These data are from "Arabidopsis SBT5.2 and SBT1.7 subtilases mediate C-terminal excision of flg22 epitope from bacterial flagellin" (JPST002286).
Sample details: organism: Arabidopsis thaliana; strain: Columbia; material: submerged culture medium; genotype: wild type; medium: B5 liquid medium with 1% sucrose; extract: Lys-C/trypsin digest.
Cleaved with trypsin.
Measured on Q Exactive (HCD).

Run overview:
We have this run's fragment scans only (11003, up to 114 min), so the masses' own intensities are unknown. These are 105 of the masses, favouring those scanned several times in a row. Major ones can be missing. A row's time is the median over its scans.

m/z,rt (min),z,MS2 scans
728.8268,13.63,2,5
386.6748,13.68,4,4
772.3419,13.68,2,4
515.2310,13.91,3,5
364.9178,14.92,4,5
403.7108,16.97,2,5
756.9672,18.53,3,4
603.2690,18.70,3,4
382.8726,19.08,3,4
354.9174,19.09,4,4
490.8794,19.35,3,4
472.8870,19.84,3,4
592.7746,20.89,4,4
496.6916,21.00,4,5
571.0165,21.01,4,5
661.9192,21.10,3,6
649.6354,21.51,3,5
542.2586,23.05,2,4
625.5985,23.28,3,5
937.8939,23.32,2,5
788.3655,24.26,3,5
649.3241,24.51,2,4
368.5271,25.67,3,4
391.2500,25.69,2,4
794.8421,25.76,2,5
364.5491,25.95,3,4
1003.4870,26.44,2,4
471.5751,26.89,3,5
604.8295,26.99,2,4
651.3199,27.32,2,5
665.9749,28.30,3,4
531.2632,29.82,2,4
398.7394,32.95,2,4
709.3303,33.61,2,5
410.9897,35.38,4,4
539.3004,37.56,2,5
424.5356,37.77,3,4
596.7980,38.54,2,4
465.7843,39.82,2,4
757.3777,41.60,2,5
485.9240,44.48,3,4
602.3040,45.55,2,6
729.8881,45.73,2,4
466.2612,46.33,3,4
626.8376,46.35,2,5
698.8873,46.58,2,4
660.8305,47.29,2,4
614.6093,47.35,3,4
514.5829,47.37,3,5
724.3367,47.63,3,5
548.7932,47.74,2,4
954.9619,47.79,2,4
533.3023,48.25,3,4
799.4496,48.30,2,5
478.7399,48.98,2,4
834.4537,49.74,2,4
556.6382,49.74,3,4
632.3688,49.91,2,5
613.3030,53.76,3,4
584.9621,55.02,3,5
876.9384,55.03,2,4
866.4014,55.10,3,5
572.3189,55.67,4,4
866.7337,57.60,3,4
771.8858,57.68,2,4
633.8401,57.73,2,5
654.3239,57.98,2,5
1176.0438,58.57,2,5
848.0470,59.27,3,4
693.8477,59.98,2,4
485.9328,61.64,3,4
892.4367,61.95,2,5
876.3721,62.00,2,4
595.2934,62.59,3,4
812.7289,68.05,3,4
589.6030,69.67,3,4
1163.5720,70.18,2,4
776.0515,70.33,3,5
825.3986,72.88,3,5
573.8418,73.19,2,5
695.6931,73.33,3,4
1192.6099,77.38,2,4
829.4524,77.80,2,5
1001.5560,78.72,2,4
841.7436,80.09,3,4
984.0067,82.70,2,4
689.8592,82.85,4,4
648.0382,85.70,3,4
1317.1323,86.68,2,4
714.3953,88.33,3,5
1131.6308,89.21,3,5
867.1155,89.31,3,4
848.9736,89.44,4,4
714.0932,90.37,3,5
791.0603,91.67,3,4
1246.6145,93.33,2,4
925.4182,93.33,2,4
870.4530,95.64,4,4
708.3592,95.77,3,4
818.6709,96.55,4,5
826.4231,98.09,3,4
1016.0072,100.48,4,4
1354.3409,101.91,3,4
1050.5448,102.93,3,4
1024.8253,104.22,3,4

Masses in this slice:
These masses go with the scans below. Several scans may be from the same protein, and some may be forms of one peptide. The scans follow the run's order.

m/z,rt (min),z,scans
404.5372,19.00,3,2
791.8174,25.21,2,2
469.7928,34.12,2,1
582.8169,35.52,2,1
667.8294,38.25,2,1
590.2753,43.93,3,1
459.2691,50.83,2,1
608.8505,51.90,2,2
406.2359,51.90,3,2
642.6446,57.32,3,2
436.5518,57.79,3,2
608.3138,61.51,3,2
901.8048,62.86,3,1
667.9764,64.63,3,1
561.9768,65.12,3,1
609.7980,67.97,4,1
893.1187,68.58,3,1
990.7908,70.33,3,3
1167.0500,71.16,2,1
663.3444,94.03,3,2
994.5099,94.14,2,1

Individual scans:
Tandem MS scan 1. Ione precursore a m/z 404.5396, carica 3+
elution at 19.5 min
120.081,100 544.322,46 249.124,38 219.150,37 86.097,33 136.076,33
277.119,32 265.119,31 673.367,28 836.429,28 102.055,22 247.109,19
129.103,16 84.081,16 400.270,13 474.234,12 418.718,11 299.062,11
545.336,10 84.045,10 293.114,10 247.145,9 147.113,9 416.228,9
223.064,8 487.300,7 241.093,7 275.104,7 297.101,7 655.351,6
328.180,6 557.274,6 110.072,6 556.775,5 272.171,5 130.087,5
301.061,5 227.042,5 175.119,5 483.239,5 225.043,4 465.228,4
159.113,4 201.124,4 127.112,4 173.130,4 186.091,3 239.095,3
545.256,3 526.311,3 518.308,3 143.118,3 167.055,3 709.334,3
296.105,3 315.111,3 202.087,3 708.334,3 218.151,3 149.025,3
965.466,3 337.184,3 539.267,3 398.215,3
Peptide candidates:
#1 VFEYEGSPRK | 0.99
From: Monodehydroascorbate reductase, chloroplastic/mitochondrial (MDAR5, P92947, Arabidopsis thaliana)
Ion assignments: 147.113 = y1 | 400.270 = y3 | 487.300 = y4 | 544.322 = y5 | 673.367 = y6 | 337.184 = y6^2 | 836.429 = y7 | 418.718 = y7^2 | 965.466 = y8 | 483.239 = y8^2 | 556.775 = y9^2 | 247.145 = b2 | 129.103 = y1-H2O | 130.087 = y1-NH3 | 526.311 = y5-H2O | 655.351 = y6-H2O | 328.180 = y6-H2O^2 | 474.234 = y8-H2O^2 | 219.150 = a2 | 249.124 = internal FE-CO | 265.119 = internal EY-CO | 275.104 = internal EY-H2O | 277.119 = internal FE | 293.114 = internal EY | 398.215 = internal GSPR | 84.045 = immonium E-H2O | 84.081 = immonium K-NH3 | 102.055 = immonium E | 120.081 = immonium F | 136.076 = immonium Y | 557.274 = y9^2 iso1

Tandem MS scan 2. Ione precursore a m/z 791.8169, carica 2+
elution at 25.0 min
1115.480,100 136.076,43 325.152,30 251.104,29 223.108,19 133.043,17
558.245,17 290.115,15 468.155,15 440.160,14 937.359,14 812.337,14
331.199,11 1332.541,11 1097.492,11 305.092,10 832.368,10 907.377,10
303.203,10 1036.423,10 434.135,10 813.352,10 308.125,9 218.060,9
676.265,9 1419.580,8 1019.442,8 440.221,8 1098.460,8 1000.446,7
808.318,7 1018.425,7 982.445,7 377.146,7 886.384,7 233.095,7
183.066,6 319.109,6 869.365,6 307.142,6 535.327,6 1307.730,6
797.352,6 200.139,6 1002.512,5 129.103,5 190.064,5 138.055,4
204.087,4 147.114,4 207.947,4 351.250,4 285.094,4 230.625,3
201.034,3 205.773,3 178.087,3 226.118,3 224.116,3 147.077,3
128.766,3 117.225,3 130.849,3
Peptide candidates:
#1 C(cam)GTDIVESC(cam)DDPSK | 0.90
From: GDSL esterase/lipase At1g28580 (At1g28580, Q9FXJ2, Arabidopsis thaliana)
Ion assignments: 147.114 = y1 | 331.199 = y3 | 808.318 = y7 | 937.359 = y8 | 1036.423 = y9 | 218.060 = b2 | 319.109 = b3 | 434.135 = b4 | 129.103 = y1-H2O | 1018.425 = y9-H2O | 133.043 = a1 | 190.064 = a2

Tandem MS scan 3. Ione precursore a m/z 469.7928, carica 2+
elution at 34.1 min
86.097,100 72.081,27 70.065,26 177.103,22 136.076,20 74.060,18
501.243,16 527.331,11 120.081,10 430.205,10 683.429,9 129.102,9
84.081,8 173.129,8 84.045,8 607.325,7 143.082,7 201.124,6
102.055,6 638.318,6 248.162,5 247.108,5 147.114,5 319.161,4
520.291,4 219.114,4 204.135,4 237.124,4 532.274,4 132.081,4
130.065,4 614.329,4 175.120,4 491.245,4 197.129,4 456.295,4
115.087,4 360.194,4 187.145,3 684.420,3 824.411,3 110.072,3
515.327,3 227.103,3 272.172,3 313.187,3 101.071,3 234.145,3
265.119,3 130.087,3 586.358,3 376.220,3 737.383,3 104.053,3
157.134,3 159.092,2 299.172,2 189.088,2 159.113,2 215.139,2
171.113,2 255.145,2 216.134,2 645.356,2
Peptide candidates:
#1 AAIGVAALPR | 0.99
From: Endoribonuclease L-PSP, putative (PSPTO_0072, Q88BE5, Pseudomonas syringae)
Ion assignments: 175.120 = y1 | 272.172 = y2 | 456.295 = y4 | 527.331 = y5 | 143.082 = b2 | 313.187 = b4 | 255.145 = y2-NH3 | 115.087 = a2 | 171.113 = internal IG | 299.172 = internal GVAA | 70.065 = immonium P | 72.081 = immonium V | 86.097 = immonium L/I

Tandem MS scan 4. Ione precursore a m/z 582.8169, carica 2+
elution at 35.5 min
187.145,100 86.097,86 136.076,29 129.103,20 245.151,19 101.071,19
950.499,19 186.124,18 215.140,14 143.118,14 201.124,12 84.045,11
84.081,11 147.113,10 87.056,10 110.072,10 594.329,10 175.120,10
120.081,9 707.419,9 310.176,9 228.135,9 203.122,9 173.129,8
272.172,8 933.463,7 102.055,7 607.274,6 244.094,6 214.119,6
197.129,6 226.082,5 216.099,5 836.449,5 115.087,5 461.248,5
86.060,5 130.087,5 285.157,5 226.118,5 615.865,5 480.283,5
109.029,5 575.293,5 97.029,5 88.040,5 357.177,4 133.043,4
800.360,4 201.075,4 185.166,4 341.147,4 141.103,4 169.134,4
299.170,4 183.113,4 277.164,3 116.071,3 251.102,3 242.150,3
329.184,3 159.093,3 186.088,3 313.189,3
Peptide candidates:
#1 TLNEINGLYK | 0.99
From: Cell wall / vacuolar inhibitor of fructosidase 1 (C/VIF1, F4HWQ8, Arabidopsis thaliana)
Ion assignments: 147.113 = y1 | 310.176 = y2 | 480.283 = y4 | 594.329 = y5 | 707.419 = y6 | 836.449 = y7 | 950.499 = y8 | 215.140 = b2 | 329.184 = b3 | 129.103 = y1-H2O | 130.087 = y1-NH3 | 933.463 = y8-NH3 | 197.129 = b2-H2O | 187.145 = a2 | 216.099 = internal NE-CO | 226.082 = internal NE-H2O | 228.135 = internal LN | 244.094 = internal NE | 285.157 = internal ING | 357.177 = internal LNE | 84.045 = immonium E-H2O | 84.081 = immonium K-NH3 | 86.097 = immonium L/I | 87.056 = immonium N | 102.055 = immonium E | 136.076 = immonium Y

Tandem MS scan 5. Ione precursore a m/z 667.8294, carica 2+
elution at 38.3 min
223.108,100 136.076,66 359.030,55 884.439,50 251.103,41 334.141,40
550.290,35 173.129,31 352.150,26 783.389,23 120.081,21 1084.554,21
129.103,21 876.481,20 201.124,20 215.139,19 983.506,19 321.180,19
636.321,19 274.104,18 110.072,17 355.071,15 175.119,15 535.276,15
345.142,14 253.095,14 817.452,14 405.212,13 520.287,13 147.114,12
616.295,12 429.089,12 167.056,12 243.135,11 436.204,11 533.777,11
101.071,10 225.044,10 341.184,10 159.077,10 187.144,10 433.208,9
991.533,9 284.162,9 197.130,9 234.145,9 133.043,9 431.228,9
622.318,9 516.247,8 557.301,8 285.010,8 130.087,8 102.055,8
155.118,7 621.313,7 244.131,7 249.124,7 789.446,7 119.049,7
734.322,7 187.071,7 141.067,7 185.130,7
Peptide candidates:
#1 SYTVTFTVDSSK | 0.99
From: Subtilisin-like protease SBT1.7 (SBT1.7, O65351, Arabidopsis thaliana)
Ion assignments: 147.114 = y1 | 234.145 = y2 | 321.180 = y3 | 436.204 = y4 | 535.276 = y5 | 636.321 = y6 | 783.389 = y7 | 884.439 = y8 | 983.506 = y9 | 1084.554 = y10 | 251.103 = b2 | 352.150 = b3 | 129.103 = y1-H2O | 130.087 = y1-NH3 | 533.777 = y10-H2O^2 | 334.141 = b3-H2O | 433.208 = b4-H2O | 223.108 = a2 | 173.129 = internal TV-CO | 201.124 = internal TV | 249.124 = internal TF | 120.081 = immonium F | 136.076 = immonium Y

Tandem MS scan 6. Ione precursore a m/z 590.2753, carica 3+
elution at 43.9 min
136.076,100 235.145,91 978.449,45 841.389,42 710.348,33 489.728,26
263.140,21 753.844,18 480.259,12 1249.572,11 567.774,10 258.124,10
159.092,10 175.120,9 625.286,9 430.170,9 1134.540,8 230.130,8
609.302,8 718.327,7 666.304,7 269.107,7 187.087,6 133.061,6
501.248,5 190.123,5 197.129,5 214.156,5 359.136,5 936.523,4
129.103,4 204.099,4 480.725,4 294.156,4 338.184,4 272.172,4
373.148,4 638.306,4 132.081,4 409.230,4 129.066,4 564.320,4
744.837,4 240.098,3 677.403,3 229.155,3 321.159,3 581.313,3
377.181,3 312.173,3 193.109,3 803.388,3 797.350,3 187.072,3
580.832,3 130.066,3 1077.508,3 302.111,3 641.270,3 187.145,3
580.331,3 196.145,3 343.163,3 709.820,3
Peptide candidates:
#1 YVAWDGVHMTEAAYR | 0.99
From: GDSL esterase/lipase At1g28580 (At1g28580, Q9FXJ2, Arabidopsis thaliana)
Ion assignments: 175.120 = y1 | 338.184 = y2 | 480.259 = y4 | 609.302 = y5 | 710.348 = y6 | 841.389 = y7 | 978.449 = y8 | 489.728 = y8^2 | 1134.540 = y10 | 567.774 = y10^2 | 1249.572 = y11 | 625.286 = y11^2 | 718.327 = y12^2 | 753.844 = y13^2 | 803.388 = y14^2 | 263.140 = b2 | 321.159 = y2-NH3 | 480.725 = y8-H2O^2 | 709.820 = y12-NH3^2 | 744.837 = y13-H2O^2 | 235.145 = a2 | 230.130 = internal AW-CO | 258.124 = internal AW | 269.107 = internal HM | 294.156 = internal GVH | 359.136 = internal WDG | 136.076 = immonium Y | 159.092 = immonium W

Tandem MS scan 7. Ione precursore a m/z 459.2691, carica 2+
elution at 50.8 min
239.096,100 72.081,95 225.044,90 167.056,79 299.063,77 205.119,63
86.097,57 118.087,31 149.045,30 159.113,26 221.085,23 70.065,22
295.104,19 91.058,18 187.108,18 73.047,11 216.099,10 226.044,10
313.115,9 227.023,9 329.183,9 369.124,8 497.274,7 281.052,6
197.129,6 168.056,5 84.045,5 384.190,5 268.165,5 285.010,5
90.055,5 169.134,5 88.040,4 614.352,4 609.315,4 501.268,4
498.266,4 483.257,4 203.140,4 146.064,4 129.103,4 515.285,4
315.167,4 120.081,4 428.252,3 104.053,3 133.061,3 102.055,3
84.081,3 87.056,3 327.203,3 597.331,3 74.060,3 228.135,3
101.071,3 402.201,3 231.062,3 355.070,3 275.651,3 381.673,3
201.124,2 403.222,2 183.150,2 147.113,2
Peptide candidates:
#1 VSVTNIVSV | 0.99
From: F9D12.8 protein (F9D12.8, O81493, Arabidopsis thaliana)
Ion assignments: 118.087 = y1 | 205.119 = y2 | 187.108 = b2 | 501.268 = b5 | 614.352 = b6 | 268.165 = b3-H2O | 483.257 = b5-H2O | 597.331 = b6-NH3 | 159.113 = a2 | 315.167 = internal VTN | 327.203 = internal NIV | 329.183 = internal TNI | 402.201 = internal SVTN | 428.252 = internal VTNI | 72.081 = immonium V | 74.060 = immonium T | 86.097 = immonium L/I | 87.056 = immonium N

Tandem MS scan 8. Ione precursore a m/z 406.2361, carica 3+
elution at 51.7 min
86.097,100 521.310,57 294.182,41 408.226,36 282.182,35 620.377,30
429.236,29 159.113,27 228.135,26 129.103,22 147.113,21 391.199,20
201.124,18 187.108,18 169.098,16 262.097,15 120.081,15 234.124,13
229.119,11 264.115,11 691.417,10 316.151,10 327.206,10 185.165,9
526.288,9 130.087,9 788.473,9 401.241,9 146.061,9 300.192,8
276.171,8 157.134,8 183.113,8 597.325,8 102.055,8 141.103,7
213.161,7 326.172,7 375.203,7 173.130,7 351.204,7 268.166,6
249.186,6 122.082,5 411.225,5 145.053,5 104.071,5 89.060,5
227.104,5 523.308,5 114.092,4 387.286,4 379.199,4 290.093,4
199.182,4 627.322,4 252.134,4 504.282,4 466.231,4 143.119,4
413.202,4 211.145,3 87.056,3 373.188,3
Peptide candidates:
#1 ISVEPAVLNFK | 0.99
From: Subtilisin-like protease SBT1.7 (SBT1.7, O65351, Arabidopsis thaliana)
Ion assignments: 147.113 = y1 | 294.182 = y2 | 408.226 = y3 | 521.310 = y4 | 620.377 = y5 | 691.417 = y6 | 788.473 = y7 | 201.124 = b2 | 300.192 = b3 | 429.236 = b4 | 526.288 = b5 | 597.325 = b6 | 129.103 = y1-H2O | 130.087 = y1-NH3 | 276.171 = y2-H2O | 391.199 = y3-NH3 | 504.282 = y4-NH3 | 183.113 = b2-H2O | 282.182 = b3-H2O | 411.225 = b4-H2O | 173.130 = a2 | 401.241 = a4 | 141.103 = internal PA-CO | 159.113 = internal SV-CO | 169.098 = internal PA | 185.165 = internal VL-CO | 187.108 = internal SV | 213.161 = internal VL | 227.104 = internal EP | 228.135 = internal LN | 229.119 = internal VE | 268.166 = internal PAV | 316.151 = internal SVE | 326.172 = internal VEP | 327.206 = internal VLN | 375.203 = internal LNF | 413.202 = internal SVEP | 86.097 = immonium L/I | 87.056 = immonium N | 102.055 = immonium E | 120.081 = immonium F

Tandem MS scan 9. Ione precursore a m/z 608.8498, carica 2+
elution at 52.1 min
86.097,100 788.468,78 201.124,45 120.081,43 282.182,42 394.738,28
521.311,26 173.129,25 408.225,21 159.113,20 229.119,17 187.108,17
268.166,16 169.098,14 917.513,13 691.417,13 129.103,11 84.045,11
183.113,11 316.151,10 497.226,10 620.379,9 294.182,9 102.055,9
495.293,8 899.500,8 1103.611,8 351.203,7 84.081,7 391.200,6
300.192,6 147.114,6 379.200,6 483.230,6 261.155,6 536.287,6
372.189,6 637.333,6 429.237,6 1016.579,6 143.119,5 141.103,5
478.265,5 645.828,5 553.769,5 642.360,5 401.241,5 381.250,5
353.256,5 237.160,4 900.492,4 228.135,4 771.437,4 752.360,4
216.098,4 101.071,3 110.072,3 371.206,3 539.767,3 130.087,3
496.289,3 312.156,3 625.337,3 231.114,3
The same neutral mass as scan 8, in a different charge state and at about the same time. Recurring here: scan 8's b4, y1, y2, y3, y4, y5, y6 and y7.
Peptide candidates:
#1 ISVEPAVLNFK | 0.99
From: Subtilisin-like protease SBT1.7 (SBT1.7, O65351, Arabidopsis thaliana)
Ion assignments: 147.114 = y1 | 294.182 = y2 | 408.225 = y3 | 521.311 = y4 | 620.379 = y5 | 691.417 = y6 | 788.468 = y7 | 394.738 = y7^2 | 917.513 = y8 | 1016.579 = y9 | 1103.611 = y10 | 201.124 = b2 | 300.192 = b3 | 429.237 = b4 | 129.103 = y1-H2O | 130.087 = y1-NH3 | 391.200 = y3-NH3 | 771.437 = y7-NH3 | 899.500 = y8-H2O | 900.492 = y8-NH3 | 183.113 = b2-H2O | 282.182 = b3-H2O | 173.129 = a2 | 401.241 = a4 | 141.103 = internal PA-CO | 159.113 = internal SV-CO | 169.098 = internal PA | 187.108 = internal SV | 228.135 = internal LN | 229.119 = internal VE | 268.166 = internal PAV | 316.151 = internal SVE | 381.250 = internal PAVL | 495.293 = internal PAVLN | 642.360 = internal PAVLNF | 84.045 = immonium E-H2O | 84.081 = immonium K-NH3 | 86.097 = immonium L/I | 102.055 = immonium E | 120.081 = immonium F

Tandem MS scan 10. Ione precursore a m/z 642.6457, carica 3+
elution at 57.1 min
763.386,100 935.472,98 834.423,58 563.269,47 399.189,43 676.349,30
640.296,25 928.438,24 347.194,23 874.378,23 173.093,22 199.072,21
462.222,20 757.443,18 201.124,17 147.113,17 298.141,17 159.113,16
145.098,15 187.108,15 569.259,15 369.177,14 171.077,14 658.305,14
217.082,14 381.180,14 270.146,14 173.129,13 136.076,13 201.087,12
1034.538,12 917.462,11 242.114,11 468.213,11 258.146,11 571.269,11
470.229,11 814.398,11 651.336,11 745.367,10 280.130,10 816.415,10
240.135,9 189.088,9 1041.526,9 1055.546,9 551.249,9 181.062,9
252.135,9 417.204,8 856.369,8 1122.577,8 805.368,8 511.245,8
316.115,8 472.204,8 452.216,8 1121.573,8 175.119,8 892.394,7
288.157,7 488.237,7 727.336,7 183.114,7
Peptide candidates:
#1 ESVTSTAESVTASLTDAEK | 0.99
From: Expressed protein (At2g30930, O80858, Arabidopsis thaliana)
Ion assignments: 147.113 = y1 | 347.194 = y3 | 462.222 = y4 | 563.269 = y5 | 676.349 = y6 | 763.386 = y7 | 834.423 = y8 | 935.472 = y9 | 1034.538 = y10 | 1121.573 = y11 | 217.082 = b2 | 417.204 = b4 | 805.368 = b8 | 892.394 = b9 | 258.146 = y2-H2O | 816.415 = y8-H2O | 917.462 = y9-H2O | 199.072 = b2-H2O | 298.141 = b3-H2O | 399.189 = b4-H2O | 658.305 = b7-H2O | 874.378 = b9-H2O | 189.088 = a2 | 288.157 = a3 | 145.098 = internal TA-CO | 159.113 = internal SV-CO | 173.093 = internal TA | 173.129 = internal VT-CO | 183.114 = internal VT-H2O | 187.108 = internal SV | 201.087 = internal AE | 201.124 = internal VT | 316.115 = internal DAE | 1122.577 = y11 iso1

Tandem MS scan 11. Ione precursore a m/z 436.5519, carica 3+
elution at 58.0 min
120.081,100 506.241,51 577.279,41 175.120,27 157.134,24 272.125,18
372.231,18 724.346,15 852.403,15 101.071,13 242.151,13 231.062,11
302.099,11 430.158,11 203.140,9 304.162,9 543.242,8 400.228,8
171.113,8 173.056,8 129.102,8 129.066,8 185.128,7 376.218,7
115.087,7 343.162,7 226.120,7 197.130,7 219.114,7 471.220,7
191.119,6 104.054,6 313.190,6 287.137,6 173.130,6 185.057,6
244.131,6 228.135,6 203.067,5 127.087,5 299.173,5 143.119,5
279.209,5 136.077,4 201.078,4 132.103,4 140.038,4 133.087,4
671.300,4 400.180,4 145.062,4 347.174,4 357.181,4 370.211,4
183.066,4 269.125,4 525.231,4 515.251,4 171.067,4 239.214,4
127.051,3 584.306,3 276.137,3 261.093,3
Peptide candidates:
#1 DGVAIGAFAAMER | 0.99
From: Subtilisin-like protease SBT1.7 (SBT1.7, O65351, Arabidopsis thaliana)
Ion assignments: 175.120 = y1 | 304.162 = y2 | 506.241 = y4 | 577.279 = y5 | 724.346 = y6 | 852.403 = y8 | 173.056 = b2 | 272.125 = b3 | 343.162 = b4 | 584.306 = b7 | 287.137 = y2-NH3 | 145.062 = a2 | 244.131 = a3 | 101.071 = internal GA-CO | 129.066 = internal GA | 143.119 = internal VA-CO | 157.134 = internal AI-CO | 171.113 = internal VA | 185.128 = internal AI | 191.119 = internal AF-CO | 219.114 = internal AF | 228.135 = internal GVA | 242.151 = internal AIG | 261.093 = internal ME | 276.137 = internal GAF | 313.190 = internal AIGA | 347.174 = internal GAFA | 104.054 = immonium M | 120.081 = immonium F

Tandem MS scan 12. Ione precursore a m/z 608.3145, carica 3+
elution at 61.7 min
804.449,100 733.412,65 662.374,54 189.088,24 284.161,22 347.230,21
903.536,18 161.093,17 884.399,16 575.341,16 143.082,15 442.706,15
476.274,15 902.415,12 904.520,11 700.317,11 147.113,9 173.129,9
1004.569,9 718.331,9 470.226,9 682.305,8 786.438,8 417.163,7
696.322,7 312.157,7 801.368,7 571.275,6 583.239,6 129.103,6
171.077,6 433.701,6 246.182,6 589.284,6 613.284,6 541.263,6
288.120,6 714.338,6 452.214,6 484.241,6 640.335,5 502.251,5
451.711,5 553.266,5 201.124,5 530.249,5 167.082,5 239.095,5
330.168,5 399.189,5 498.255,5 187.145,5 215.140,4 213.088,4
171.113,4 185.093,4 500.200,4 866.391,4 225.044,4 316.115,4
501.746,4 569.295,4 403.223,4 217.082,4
Peptide candidates:
#1 STLTDAETTVAASVETVK | 0.99
From: Expressed protein (At2g30930, O80858, Arabidopsis thaliana)
Ion assignments: 147.113 = y1 | 246.182 = y2 | 347.230 = y3 | 476.274 = y4 | 575.341 = y5 | 662.374 = y6 | 733.412 = y7 | 804.449 = y8 | 1004.569 = y10 | 189.088 = b2 | 403.223 = b4 | 589.284 = b6 | 718.331 = b7 | 129.103 = y1-H2O | 786.438 = y8-H2O | 171.077 = b2-H2O | 284.161 = b3-H2O | 571.275 = b6-H2O | 700.317 = b7-H2O | 801.368 = b8-H2O | 902.415 = b9-H2O | 161.093 = a2 | 143.082 = internal AA | 171.113 = internal VA | 173.129 = internal TV-CO | 187.145 = internal TL-CO | 201.124 = internal TV | 215.140 = internal TL | 217.082 = internal TD | 288.120 = internal TDA | 312.157 = internal LTD-H2O | 316.115 = internal DAE | 330.168 = internal LTD | 417.163 = internal TDAE

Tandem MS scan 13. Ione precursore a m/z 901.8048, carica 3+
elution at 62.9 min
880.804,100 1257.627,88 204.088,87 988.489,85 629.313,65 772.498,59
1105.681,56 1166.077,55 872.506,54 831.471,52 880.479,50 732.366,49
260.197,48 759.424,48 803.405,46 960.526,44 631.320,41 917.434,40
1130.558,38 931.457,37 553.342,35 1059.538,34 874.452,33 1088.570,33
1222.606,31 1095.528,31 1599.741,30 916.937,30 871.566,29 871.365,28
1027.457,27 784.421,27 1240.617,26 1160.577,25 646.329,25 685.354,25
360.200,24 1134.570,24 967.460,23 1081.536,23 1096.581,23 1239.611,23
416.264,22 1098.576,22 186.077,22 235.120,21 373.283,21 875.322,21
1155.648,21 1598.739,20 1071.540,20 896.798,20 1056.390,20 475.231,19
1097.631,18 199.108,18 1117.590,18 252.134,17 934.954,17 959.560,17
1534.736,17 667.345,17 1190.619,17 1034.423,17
Peptide candidates:
#1 RVEFNIISGTSM(ox)SC(cam)PHVSGLAALLK | 0.90
From: Subtilisin-like protease SBT1.7 (SBT1.7, O65351, Arabidopsis thaliana)
Ion assignments: 260.197 = y2 | 373.283 = y3 | 772.498 = y8 | 871.566 = y9 | 1105.681 = y11 | 553.342 = y11^2 | 646.329 = b5 | 759.424 = b6 | 872.506 = b7 | 1117.590 = b10 | 1598.739 = b14 | 916.937 = b16^2 | 1130.558 = b21^2 | 1166.077 = b22^2 | 1222.606 = b23^2 | 629.313 = b5-NH3 | 667.345 = b12-H2O^2 | 1534.736 = b14-CH4SO | 880.479 = p-CH4SO^3 | 917.434 = b16^2 iso1 | 1599.741 = b14 iso1

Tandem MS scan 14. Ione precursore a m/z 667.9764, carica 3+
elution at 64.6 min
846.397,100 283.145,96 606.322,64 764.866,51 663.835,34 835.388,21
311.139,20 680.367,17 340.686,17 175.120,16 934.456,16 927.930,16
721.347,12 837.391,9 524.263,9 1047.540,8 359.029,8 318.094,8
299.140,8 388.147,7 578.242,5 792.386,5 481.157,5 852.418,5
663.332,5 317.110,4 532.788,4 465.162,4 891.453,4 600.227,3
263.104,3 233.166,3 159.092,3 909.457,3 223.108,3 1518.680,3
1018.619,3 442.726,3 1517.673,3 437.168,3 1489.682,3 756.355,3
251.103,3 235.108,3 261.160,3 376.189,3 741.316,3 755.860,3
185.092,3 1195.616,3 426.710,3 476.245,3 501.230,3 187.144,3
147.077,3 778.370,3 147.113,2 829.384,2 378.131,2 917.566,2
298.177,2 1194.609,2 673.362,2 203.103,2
Peptide candidates:
#1 FYYSDDFLVGDRYWR | 0.99
From: F9D12.8 protein (F9D12.8, O81493, Arabidopsis thaliana)
Ion assignments: 175.120 = y1 | 524.263 = y3 | 680.367 = y4 | 340.686 = y4^2 | 852.418 = y6 | 426.710 = y6^2 | 476.245 = y7^2 | 532.788 = y8^2 | 606.322 = y9^2 | 663.835 = y10^2 | 721.347 = y11^2 | 764.866 = y12^2 | 846.397 = y13^2 | 927.930 = y14^2 | 311.139 = b2 | 663.332 = y4-NH3 | 778.370 = y5-NH3 | 835.388 = y6-NH3 | 934.456 = y7-NH3 | 1047.540 = y8-NH3 | 1194.609 = y9-NH3 | 755.860 = y12-H2O^2 | 756.355 = y12-NH3^2 | 837.391 = y13-H2O^2 | 283.145 = a2 | 223.108 = internal YS-CO | 233.166 = internal FL-CO | 235.108 = internal DF-CO | 251.103 = internal YS | 261.160 = internal FL | 263.104 = internal DF | 318.094 = internal SDD | 376.189 = internal DFL | 378.131 = internal DDF | 465.162 = internal SDDF | 481.157 = internal YSDD | 159.092 = immonium W | 1195.616 = y9-NH3 iso1

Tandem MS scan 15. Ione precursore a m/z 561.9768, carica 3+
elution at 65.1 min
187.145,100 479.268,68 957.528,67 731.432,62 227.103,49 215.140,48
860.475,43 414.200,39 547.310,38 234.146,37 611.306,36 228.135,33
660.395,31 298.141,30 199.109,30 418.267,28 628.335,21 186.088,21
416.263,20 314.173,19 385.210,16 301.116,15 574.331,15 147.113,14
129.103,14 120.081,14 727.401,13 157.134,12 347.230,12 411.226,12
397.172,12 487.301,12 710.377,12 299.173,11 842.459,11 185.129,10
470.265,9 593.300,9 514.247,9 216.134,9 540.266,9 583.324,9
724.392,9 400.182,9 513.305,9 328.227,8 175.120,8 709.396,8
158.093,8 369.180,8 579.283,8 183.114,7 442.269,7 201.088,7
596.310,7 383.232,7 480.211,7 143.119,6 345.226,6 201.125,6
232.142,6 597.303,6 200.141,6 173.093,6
Peptide candidates:
#1 TILNADVPEAIEAISK | 0.99
From: Cell wall / vacuolar inhibitor of fructosidase 1 (C/VIF1, F4HWQ8, Arabidopsis thaliana)
Ion assignments: 147.113 = y1 | 234.146 = y2 | 347.230 = y3 | 418.267 = y4 | 547.310 = y5 | 660.395 = y6 | 731.432 = y7 | 860.475 = y8 | 957.528 = y9 | 479.268 = y9^2 | 215.140 = b2 | 328.227 = b3 | 442.269 = b4 | 513.305 = b5 | 628.335 = b6 | 727.401 = b7 | 129.103 = y1-H2O | 216.134 = y2-H2O | 201.125 = y4-NH3^2 | 842.459 = y8-H2O | 470.265 = y9-H2O^2 | 611.306 = b6-NH3 | 709.396 = b7-H2O | 710.377 = b7-NH3 | 187.145 = a2 | 157.134 = internal AI-CO | 158.093 = internal NA-CO | 173.093 = internal EA-CO | 185.129 = internal AI | 186.088 = internal NA | 199.109 = internal PE-CO | 200.141 = internal LN-CO | 201.088 = internal EA | 227.103 = internal PE | 228.135 = internal LN | 298.141 = internal PEA | 299.173 = internal LNA | 301.116 = internal NAD | 314.173 = internal EAI | 385.210 = internal AIEA | 400.182 = internal NADV | 411.226 = internal PEAI | 414.200 = internal LNAD | 540.266 = internal PEAIE

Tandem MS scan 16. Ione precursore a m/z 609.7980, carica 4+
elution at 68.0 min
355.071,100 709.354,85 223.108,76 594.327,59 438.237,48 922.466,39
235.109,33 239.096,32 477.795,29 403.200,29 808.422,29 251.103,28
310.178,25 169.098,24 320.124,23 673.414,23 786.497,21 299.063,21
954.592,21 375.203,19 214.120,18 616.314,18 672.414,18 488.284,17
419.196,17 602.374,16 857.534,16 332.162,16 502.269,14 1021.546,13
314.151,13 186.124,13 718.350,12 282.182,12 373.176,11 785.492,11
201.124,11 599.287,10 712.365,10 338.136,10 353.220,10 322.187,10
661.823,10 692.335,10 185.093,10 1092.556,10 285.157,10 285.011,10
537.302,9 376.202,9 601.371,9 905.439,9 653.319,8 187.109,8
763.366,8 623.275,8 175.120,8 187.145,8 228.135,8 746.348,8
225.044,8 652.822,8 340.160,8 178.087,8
Peptide candidates:
#1 SYSVADLNYPSFAVNVDGVGAYK | 0.99
From: Subtilisin-like protease SBT1.7 (SBT1.7, O65351, Arabidopsis thaliana)
Ion assignments: 310.178 = y2 | 438.237 = y4 | 537.302 = y5 | 594.327 = y6 | 709.354 = y7 | 808.422 = y8 | 922.466 = y9 | 1021.546 = y10 | 712.365 = y14^2 | 251.103 = b2 | 338.136 = b3 | 623.275 = b6 | 692.335 = y7-NH3 | 905.439 = y9-NH3 | 502.269 = y10-H2O^2 | 320.124 = b3-H2O | 419.196 = b4-H2O | 718.350 = b7-H2O | 223.108 = a2 | 169.098 = internal SV-H2O | 185.093 = internal PS | 186.124 = internal VN-CO | 187.109 = internal SV | 214.120 = internal VN | 228.135 = internal LN | 235.109 = internal SF | 285.157 = internal AVN | 314.151 = internal PSF-H2O | 332.162 = internal PSF | 373.176 = internal SVAD | 403.200 = internal PSFA | 616.314 = internal PSFAVN

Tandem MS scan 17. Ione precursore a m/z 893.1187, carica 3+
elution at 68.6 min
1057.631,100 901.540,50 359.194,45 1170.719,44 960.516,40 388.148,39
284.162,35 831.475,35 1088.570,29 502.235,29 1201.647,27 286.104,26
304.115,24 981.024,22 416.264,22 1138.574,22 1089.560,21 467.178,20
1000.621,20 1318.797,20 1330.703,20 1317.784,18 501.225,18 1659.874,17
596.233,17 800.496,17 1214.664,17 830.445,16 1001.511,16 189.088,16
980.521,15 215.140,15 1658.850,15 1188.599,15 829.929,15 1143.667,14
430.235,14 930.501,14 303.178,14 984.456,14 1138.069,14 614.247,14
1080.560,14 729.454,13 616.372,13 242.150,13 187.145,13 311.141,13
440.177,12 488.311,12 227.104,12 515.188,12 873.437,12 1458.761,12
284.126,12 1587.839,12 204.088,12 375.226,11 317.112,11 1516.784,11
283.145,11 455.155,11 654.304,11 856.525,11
Relative to scan 12, the neutral mass is about 854.41 Da heavier. Recurring here: that scan's b2. Shifted by that mass: that scan's y1 to 1001.511 (y10 here), y3 to 1201.647 (y12 here), y4 to 1330.703 (y13 here), y6 to 1516.784 (y15 here), y7 to 1587.839 (y16 here).
Peptide candidates:
#1 STLTDAETTVAASVETVKTEAAAAPDK | 0.99
From: Expressed protein (At2g30930, O80858, Arabidopsis thaliana)
Ion assignments: 359.194 = y3 | 430.235 = y4 | 873.437 = y9 | 1001.511 = y10 | 1201.647 = y12 | 1330.703 = y13 | 1516.784 = y15 | 1587.839 = y16 | 1658.850 = y17 | 829.929 = y17^2 | 980.521 = y20^2 | 1080.560 = y22^2 | 1138.069 = y23^2 | 1188.599 = y24^2 | 189.088 = b2 | 284.162 = b3-H2O | 242.150 = internal VAA | 284.126 = internal APD | 981.024 = y20^2 iso1 | 1138.574 = y23^2 iso1
Probably mixed in: SSEYFIGVTAIQIVEK [z=2] - 304.115 = b3 | 375.226 = y3 | 467.178 = b4 | 488.311 = y4 | 614.247 = b5 | 616.372 = y5 | 729.454 = y6 | 800.496 = y7 | 901.540 = y8 | 1057.631 = y10 | 1170.719 = y11 | 1317.784 = y12

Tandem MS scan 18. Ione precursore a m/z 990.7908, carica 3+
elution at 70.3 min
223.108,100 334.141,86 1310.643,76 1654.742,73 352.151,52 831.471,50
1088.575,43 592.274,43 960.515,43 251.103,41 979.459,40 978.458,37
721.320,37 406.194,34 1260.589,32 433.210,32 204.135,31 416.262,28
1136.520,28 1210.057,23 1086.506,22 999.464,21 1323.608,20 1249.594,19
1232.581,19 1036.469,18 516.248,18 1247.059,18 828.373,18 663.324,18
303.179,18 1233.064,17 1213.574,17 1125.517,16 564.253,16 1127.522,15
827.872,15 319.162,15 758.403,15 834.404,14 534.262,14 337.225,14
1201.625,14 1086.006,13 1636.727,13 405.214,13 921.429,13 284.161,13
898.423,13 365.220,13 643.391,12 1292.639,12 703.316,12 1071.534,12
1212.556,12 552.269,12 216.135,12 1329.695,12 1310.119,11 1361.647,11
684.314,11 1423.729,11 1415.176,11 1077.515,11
Peptide candidates:
#1 SYTVTFTVDSSKPSGSNSFGSIEWSDGK | 0.99
From: Subtilisin-like protease SBT1.7 (SBT1.7, O65351, Arabidopsis thaliana)
Ion assignments: 204.135 = y2 | 319.162 = y3 | 406.194 = y4 | 592.274 = y5 | 721.320 = y6 | 834.404 = y7 | 921.429 = y8 | 978.458 = y9 | 1125.517 = y10 | 1212.556 = y11 | 1654.742 = y16 | 827.872 = y16^2 | 1036.469 = y20^2 | 1086.006 = y21^2 | 1136.520 = y22^2 | 1210.057 = y23^2 | 1260.589 = y24^2 | 1310.119 = y25^2 | 251.103 = b2 | 352.151 = b3 | 552.269 = b5 | 703.316 = y6-H2O | 1636.727 = y16-H2O | 1127.522 = y22-H2O^2 | 334.141 = b3-H2O | 433.210 = b4-H2O | 534.262 = b5-H2O | 223.108 = a2 | 216.135 = internal SK | 405.214 = internal FGSI | 516.248 = internal SIEW | 828.373 = y16^2 iso1 | 979.459 = y9 iso1 | 1086.506 = y21^2 iso1

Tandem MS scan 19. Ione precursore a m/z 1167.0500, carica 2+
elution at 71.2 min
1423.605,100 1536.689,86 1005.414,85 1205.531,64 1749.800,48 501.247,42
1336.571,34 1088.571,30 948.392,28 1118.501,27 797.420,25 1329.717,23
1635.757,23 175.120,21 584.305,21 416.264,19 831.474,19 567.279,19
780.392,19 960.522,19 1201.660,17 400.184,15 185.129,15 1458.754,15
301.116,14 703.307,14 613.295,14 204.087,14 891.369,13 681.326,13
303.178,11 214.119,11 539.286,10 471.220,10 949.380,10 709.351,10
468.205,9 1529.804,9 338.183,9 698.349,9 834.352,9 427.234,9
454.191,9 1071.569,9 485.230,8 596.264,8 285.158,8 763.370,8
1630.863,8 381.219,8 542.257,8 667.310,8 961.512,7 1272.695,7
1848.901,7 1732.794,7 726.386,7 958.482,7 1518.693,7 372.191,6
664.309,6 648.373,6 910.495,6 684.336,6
Peptide candidates:
#1 AIADNVNVLSMSLGGGMSDYYR | 0.99
From: Subtilisin-like protease SBT1.7 (SBT1.7, O65351, Arabidopsis thaliana)
Ion assignments: 175.120 = y1 | 338.183 = y2 | 501.247 = y3 | 703.307 = y5 | 834.352 = y6 | 891.369 = y7 | 948.392 = y8 | 1005.414 = y9 | 1118.501 = y10 | 1205.531 = y11 | 1336.571 = y12 | 1423.605 = y13 | 1536.689 = y14 | 1635.757 = y15 | 1749.800 = y16 | 185.129 = b2 | 584.305 = b6 | 698.349 = b7 | 797.420 = b8 | 910.495 = b9 | 567.279 = b6-NH3 | 681.326 = b7-NH3 | 780.392 = b8-NH3 | 214.119 = internal NV | 285.158 = internal LGGG | 301.116 = internal ADN | 400.184 = internal ADNV | 427.234 = internal NVNV

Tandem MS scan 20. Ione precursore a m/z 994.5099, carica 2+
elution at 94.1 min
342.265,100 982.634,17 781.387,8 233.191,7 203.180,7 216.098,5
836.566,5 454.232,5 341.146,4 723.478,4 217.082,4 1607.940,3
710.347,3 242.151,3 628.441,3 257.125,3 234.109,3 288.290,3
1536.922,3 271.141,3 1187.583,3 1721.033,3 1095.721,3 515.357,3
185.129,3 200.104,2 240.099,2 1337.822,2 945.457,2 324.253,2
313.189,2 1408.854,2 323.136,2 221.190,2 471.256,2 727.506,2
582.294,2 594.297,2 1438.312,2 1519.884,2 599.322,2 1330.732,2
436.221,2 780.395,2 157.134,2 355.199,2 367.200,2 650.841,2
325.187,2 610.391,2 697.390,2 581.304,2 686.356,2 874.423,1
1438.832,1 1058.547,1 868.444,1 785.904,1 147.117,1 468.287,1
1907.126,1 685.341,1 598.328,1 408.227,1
Peptide candidates:
#1 LASASSVEEALEIAQAALQS | 0.90
From: Monodehydroascorbate reductase, chloroplastic/mitochondrial (MDAR5, P92947, Arabidopsis thaliana)
Ion assignments: 234.109 = y2 | 185.129 = b2 | 874.423 = b9 | 945.457 = b10 | 1058.547 = b11 | 1187.583 = b12 | 216.098 = y2-H2O | 217.082 = y2-NH3 | 471.256 = y5-H2O | 599.322 = y6-H2O | 325.187 = b4-H2O | 598.328 = b7-H2O | 157.134 = a2

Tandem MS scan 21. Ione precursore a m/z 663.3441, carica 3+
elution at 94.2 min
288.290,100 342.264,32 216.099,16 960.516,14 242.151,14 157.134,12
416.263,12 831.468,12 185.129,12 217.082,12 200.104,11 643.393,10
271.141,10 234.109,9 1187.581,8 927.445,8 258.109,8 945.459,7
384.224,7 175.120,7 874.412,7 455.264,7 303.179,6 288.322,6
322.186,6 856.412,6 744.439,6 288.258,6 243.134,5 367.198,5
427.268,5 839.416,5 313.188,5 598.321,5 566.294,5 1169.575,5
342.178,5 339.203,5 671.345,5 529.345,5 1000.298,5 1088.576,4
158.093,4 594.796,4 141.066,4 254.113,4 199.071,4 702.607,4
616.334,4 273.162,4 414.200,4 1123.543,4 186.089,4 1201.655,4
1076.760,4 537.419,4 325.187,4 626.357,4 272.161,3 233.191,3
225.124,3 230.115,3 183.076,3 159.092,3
Same neutral mass as scan 20, at another charge and at about the same time. Shared peaks include scan 20's b2, b9, b10, b12 and y2.
Peptide candidates:
#1 LASASSVEEALEIAQAALQS | 0.90
From: Monodehydroascorbate reductase, chloroplastic/mitochondrial (MDAR5, P92947, Arabidopsis thaliana)
Ion assignments: 234.109 = y2 | 185.129 = b2 | 272.161 = b3 | 616.334 = b7 | 874.412 = b9 | 945.459 = b10 | 1187.581 = b12 | 216.099 = y2-H2O | 217.082 = y2-NH3 | 671.345 = y7-NH3 | 325.187 = b4-H2O | 598.321 = b7-H2O | 856.412 = b9-H2O | 927.445 = b10-H2O | 1169.575 = b12-H2O | 157.134 = a2 | 230.115 = internal ASA | 271.141 = internal AQA | 313.188 = internal IAQ | 342.178 = internal AQAA | 384.224 = internal IAQA

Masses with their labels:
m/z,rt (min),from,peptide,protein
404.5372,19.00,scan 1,VFEYEGSPRK,MDAR5
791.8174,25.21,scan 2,C(cam)GTDIVESC(cam)DDPSK,At1g28580
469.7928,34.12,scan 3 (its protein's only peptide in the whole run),AAIGVAALPR,"Endoribonuclease L-PSP, putative (Q88BE5) (rests on one peptide)"
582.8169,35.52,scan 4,TLNEINGLYK,C/VIF1
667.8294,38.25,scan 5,SYTVTFTVDSSK,SBT1.7
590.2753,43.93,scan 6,YVAWDGVHMTEAAYR,At1g28580
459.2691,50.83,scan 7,VSVTNIVSV,F9D12.8
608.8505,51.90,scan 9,ISVEPAVLNFK,SBT1.7
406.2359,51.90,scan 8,ISVEPAVLNFK,SBT1.7
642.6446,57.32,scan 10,ESVTSTAESVTASLTDAEK,Expressed protein (O80858)
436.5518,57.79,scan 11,DGVAIGAFAAMER,SBT1.7
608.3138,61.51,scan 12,STLTDAETTVAASVETVK,Expressed protein (O80858)
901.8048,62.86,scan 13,RVEFNIISGTSM(ox)SC(cam)PHVSGLAALLK,SBT1.7
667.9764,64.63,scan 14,FYYSDDFLVGDRYWR,F9D12.8
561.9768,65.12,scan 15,TILNADVPEAIEAISK,C/VIF1
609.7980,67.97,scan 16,SYSVADLNYPSFAVNVDGVGAYK,SBT1.7
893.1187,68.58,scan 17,STLTDAETTVAASVETVKTEAAAAPDK,Expressed protein (O80858)
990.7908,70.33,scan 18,SYTVTFTVDSSKPSGSNSFGSIEWSDGK,SBT1.7
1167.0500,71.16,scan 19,AIADNVNVLSMSLGGGMSDYYR,SBT1.7
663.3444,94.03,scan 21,LASASSVEEALEIAQAALQS,MDAR5
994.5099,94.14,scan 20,LASASSVEEALEIAQAALQS,MDAR5

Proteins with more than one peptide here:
- Scans 1, 20 and 21: 2 peptides of Monodehydroascorbate reductase, chloroplastic/mitochondrial (MDAR5, P92947, Arabidopsis thaliana). These scans cover residues 401-410 and 474-493 of its 493 residues.
- Scans 2 and 6: 2 peptides of GDSL esterase/lipase At1g28580 (At1g28580, Q9FXJ2, Arabidopsis thaliana). These scans cover residues 329-357 of its 390 residues.
- Scans 4 and 15: 2 peptides of Cell wall / vacuolar inhibitor of fructosidase 1 (C/VIF1, F4HWQ8, Arabidopsis thaliana). These scans cover residues 72-81 and 99-114 of its 205 residues.
- Scans 5, 8, 9, 11, 13, 16, 18 and 19: 7 peptides of Subtilisin-like protease SBT1.7 (SBT1.7, O65351, Arabidopsis thaliana). These scans cover residues 270-304, 532-556, 652-674, 701-711 and 718-745 of its 757 residues.
- Scans 7 and 14: 2 peptides of F9D12.8 protein (F9D12.8, O81493, Arabidopsis thaliana). These scans cover residues 229-243 and 343-351 of its 351 residues.
- Scans 10, 12 and 17: 3 peptides of Expressed protein (At2g30930, O80858, Arabidopsis thaliana). These scans cover residues 17-35 and 43-69 of its 164 residues.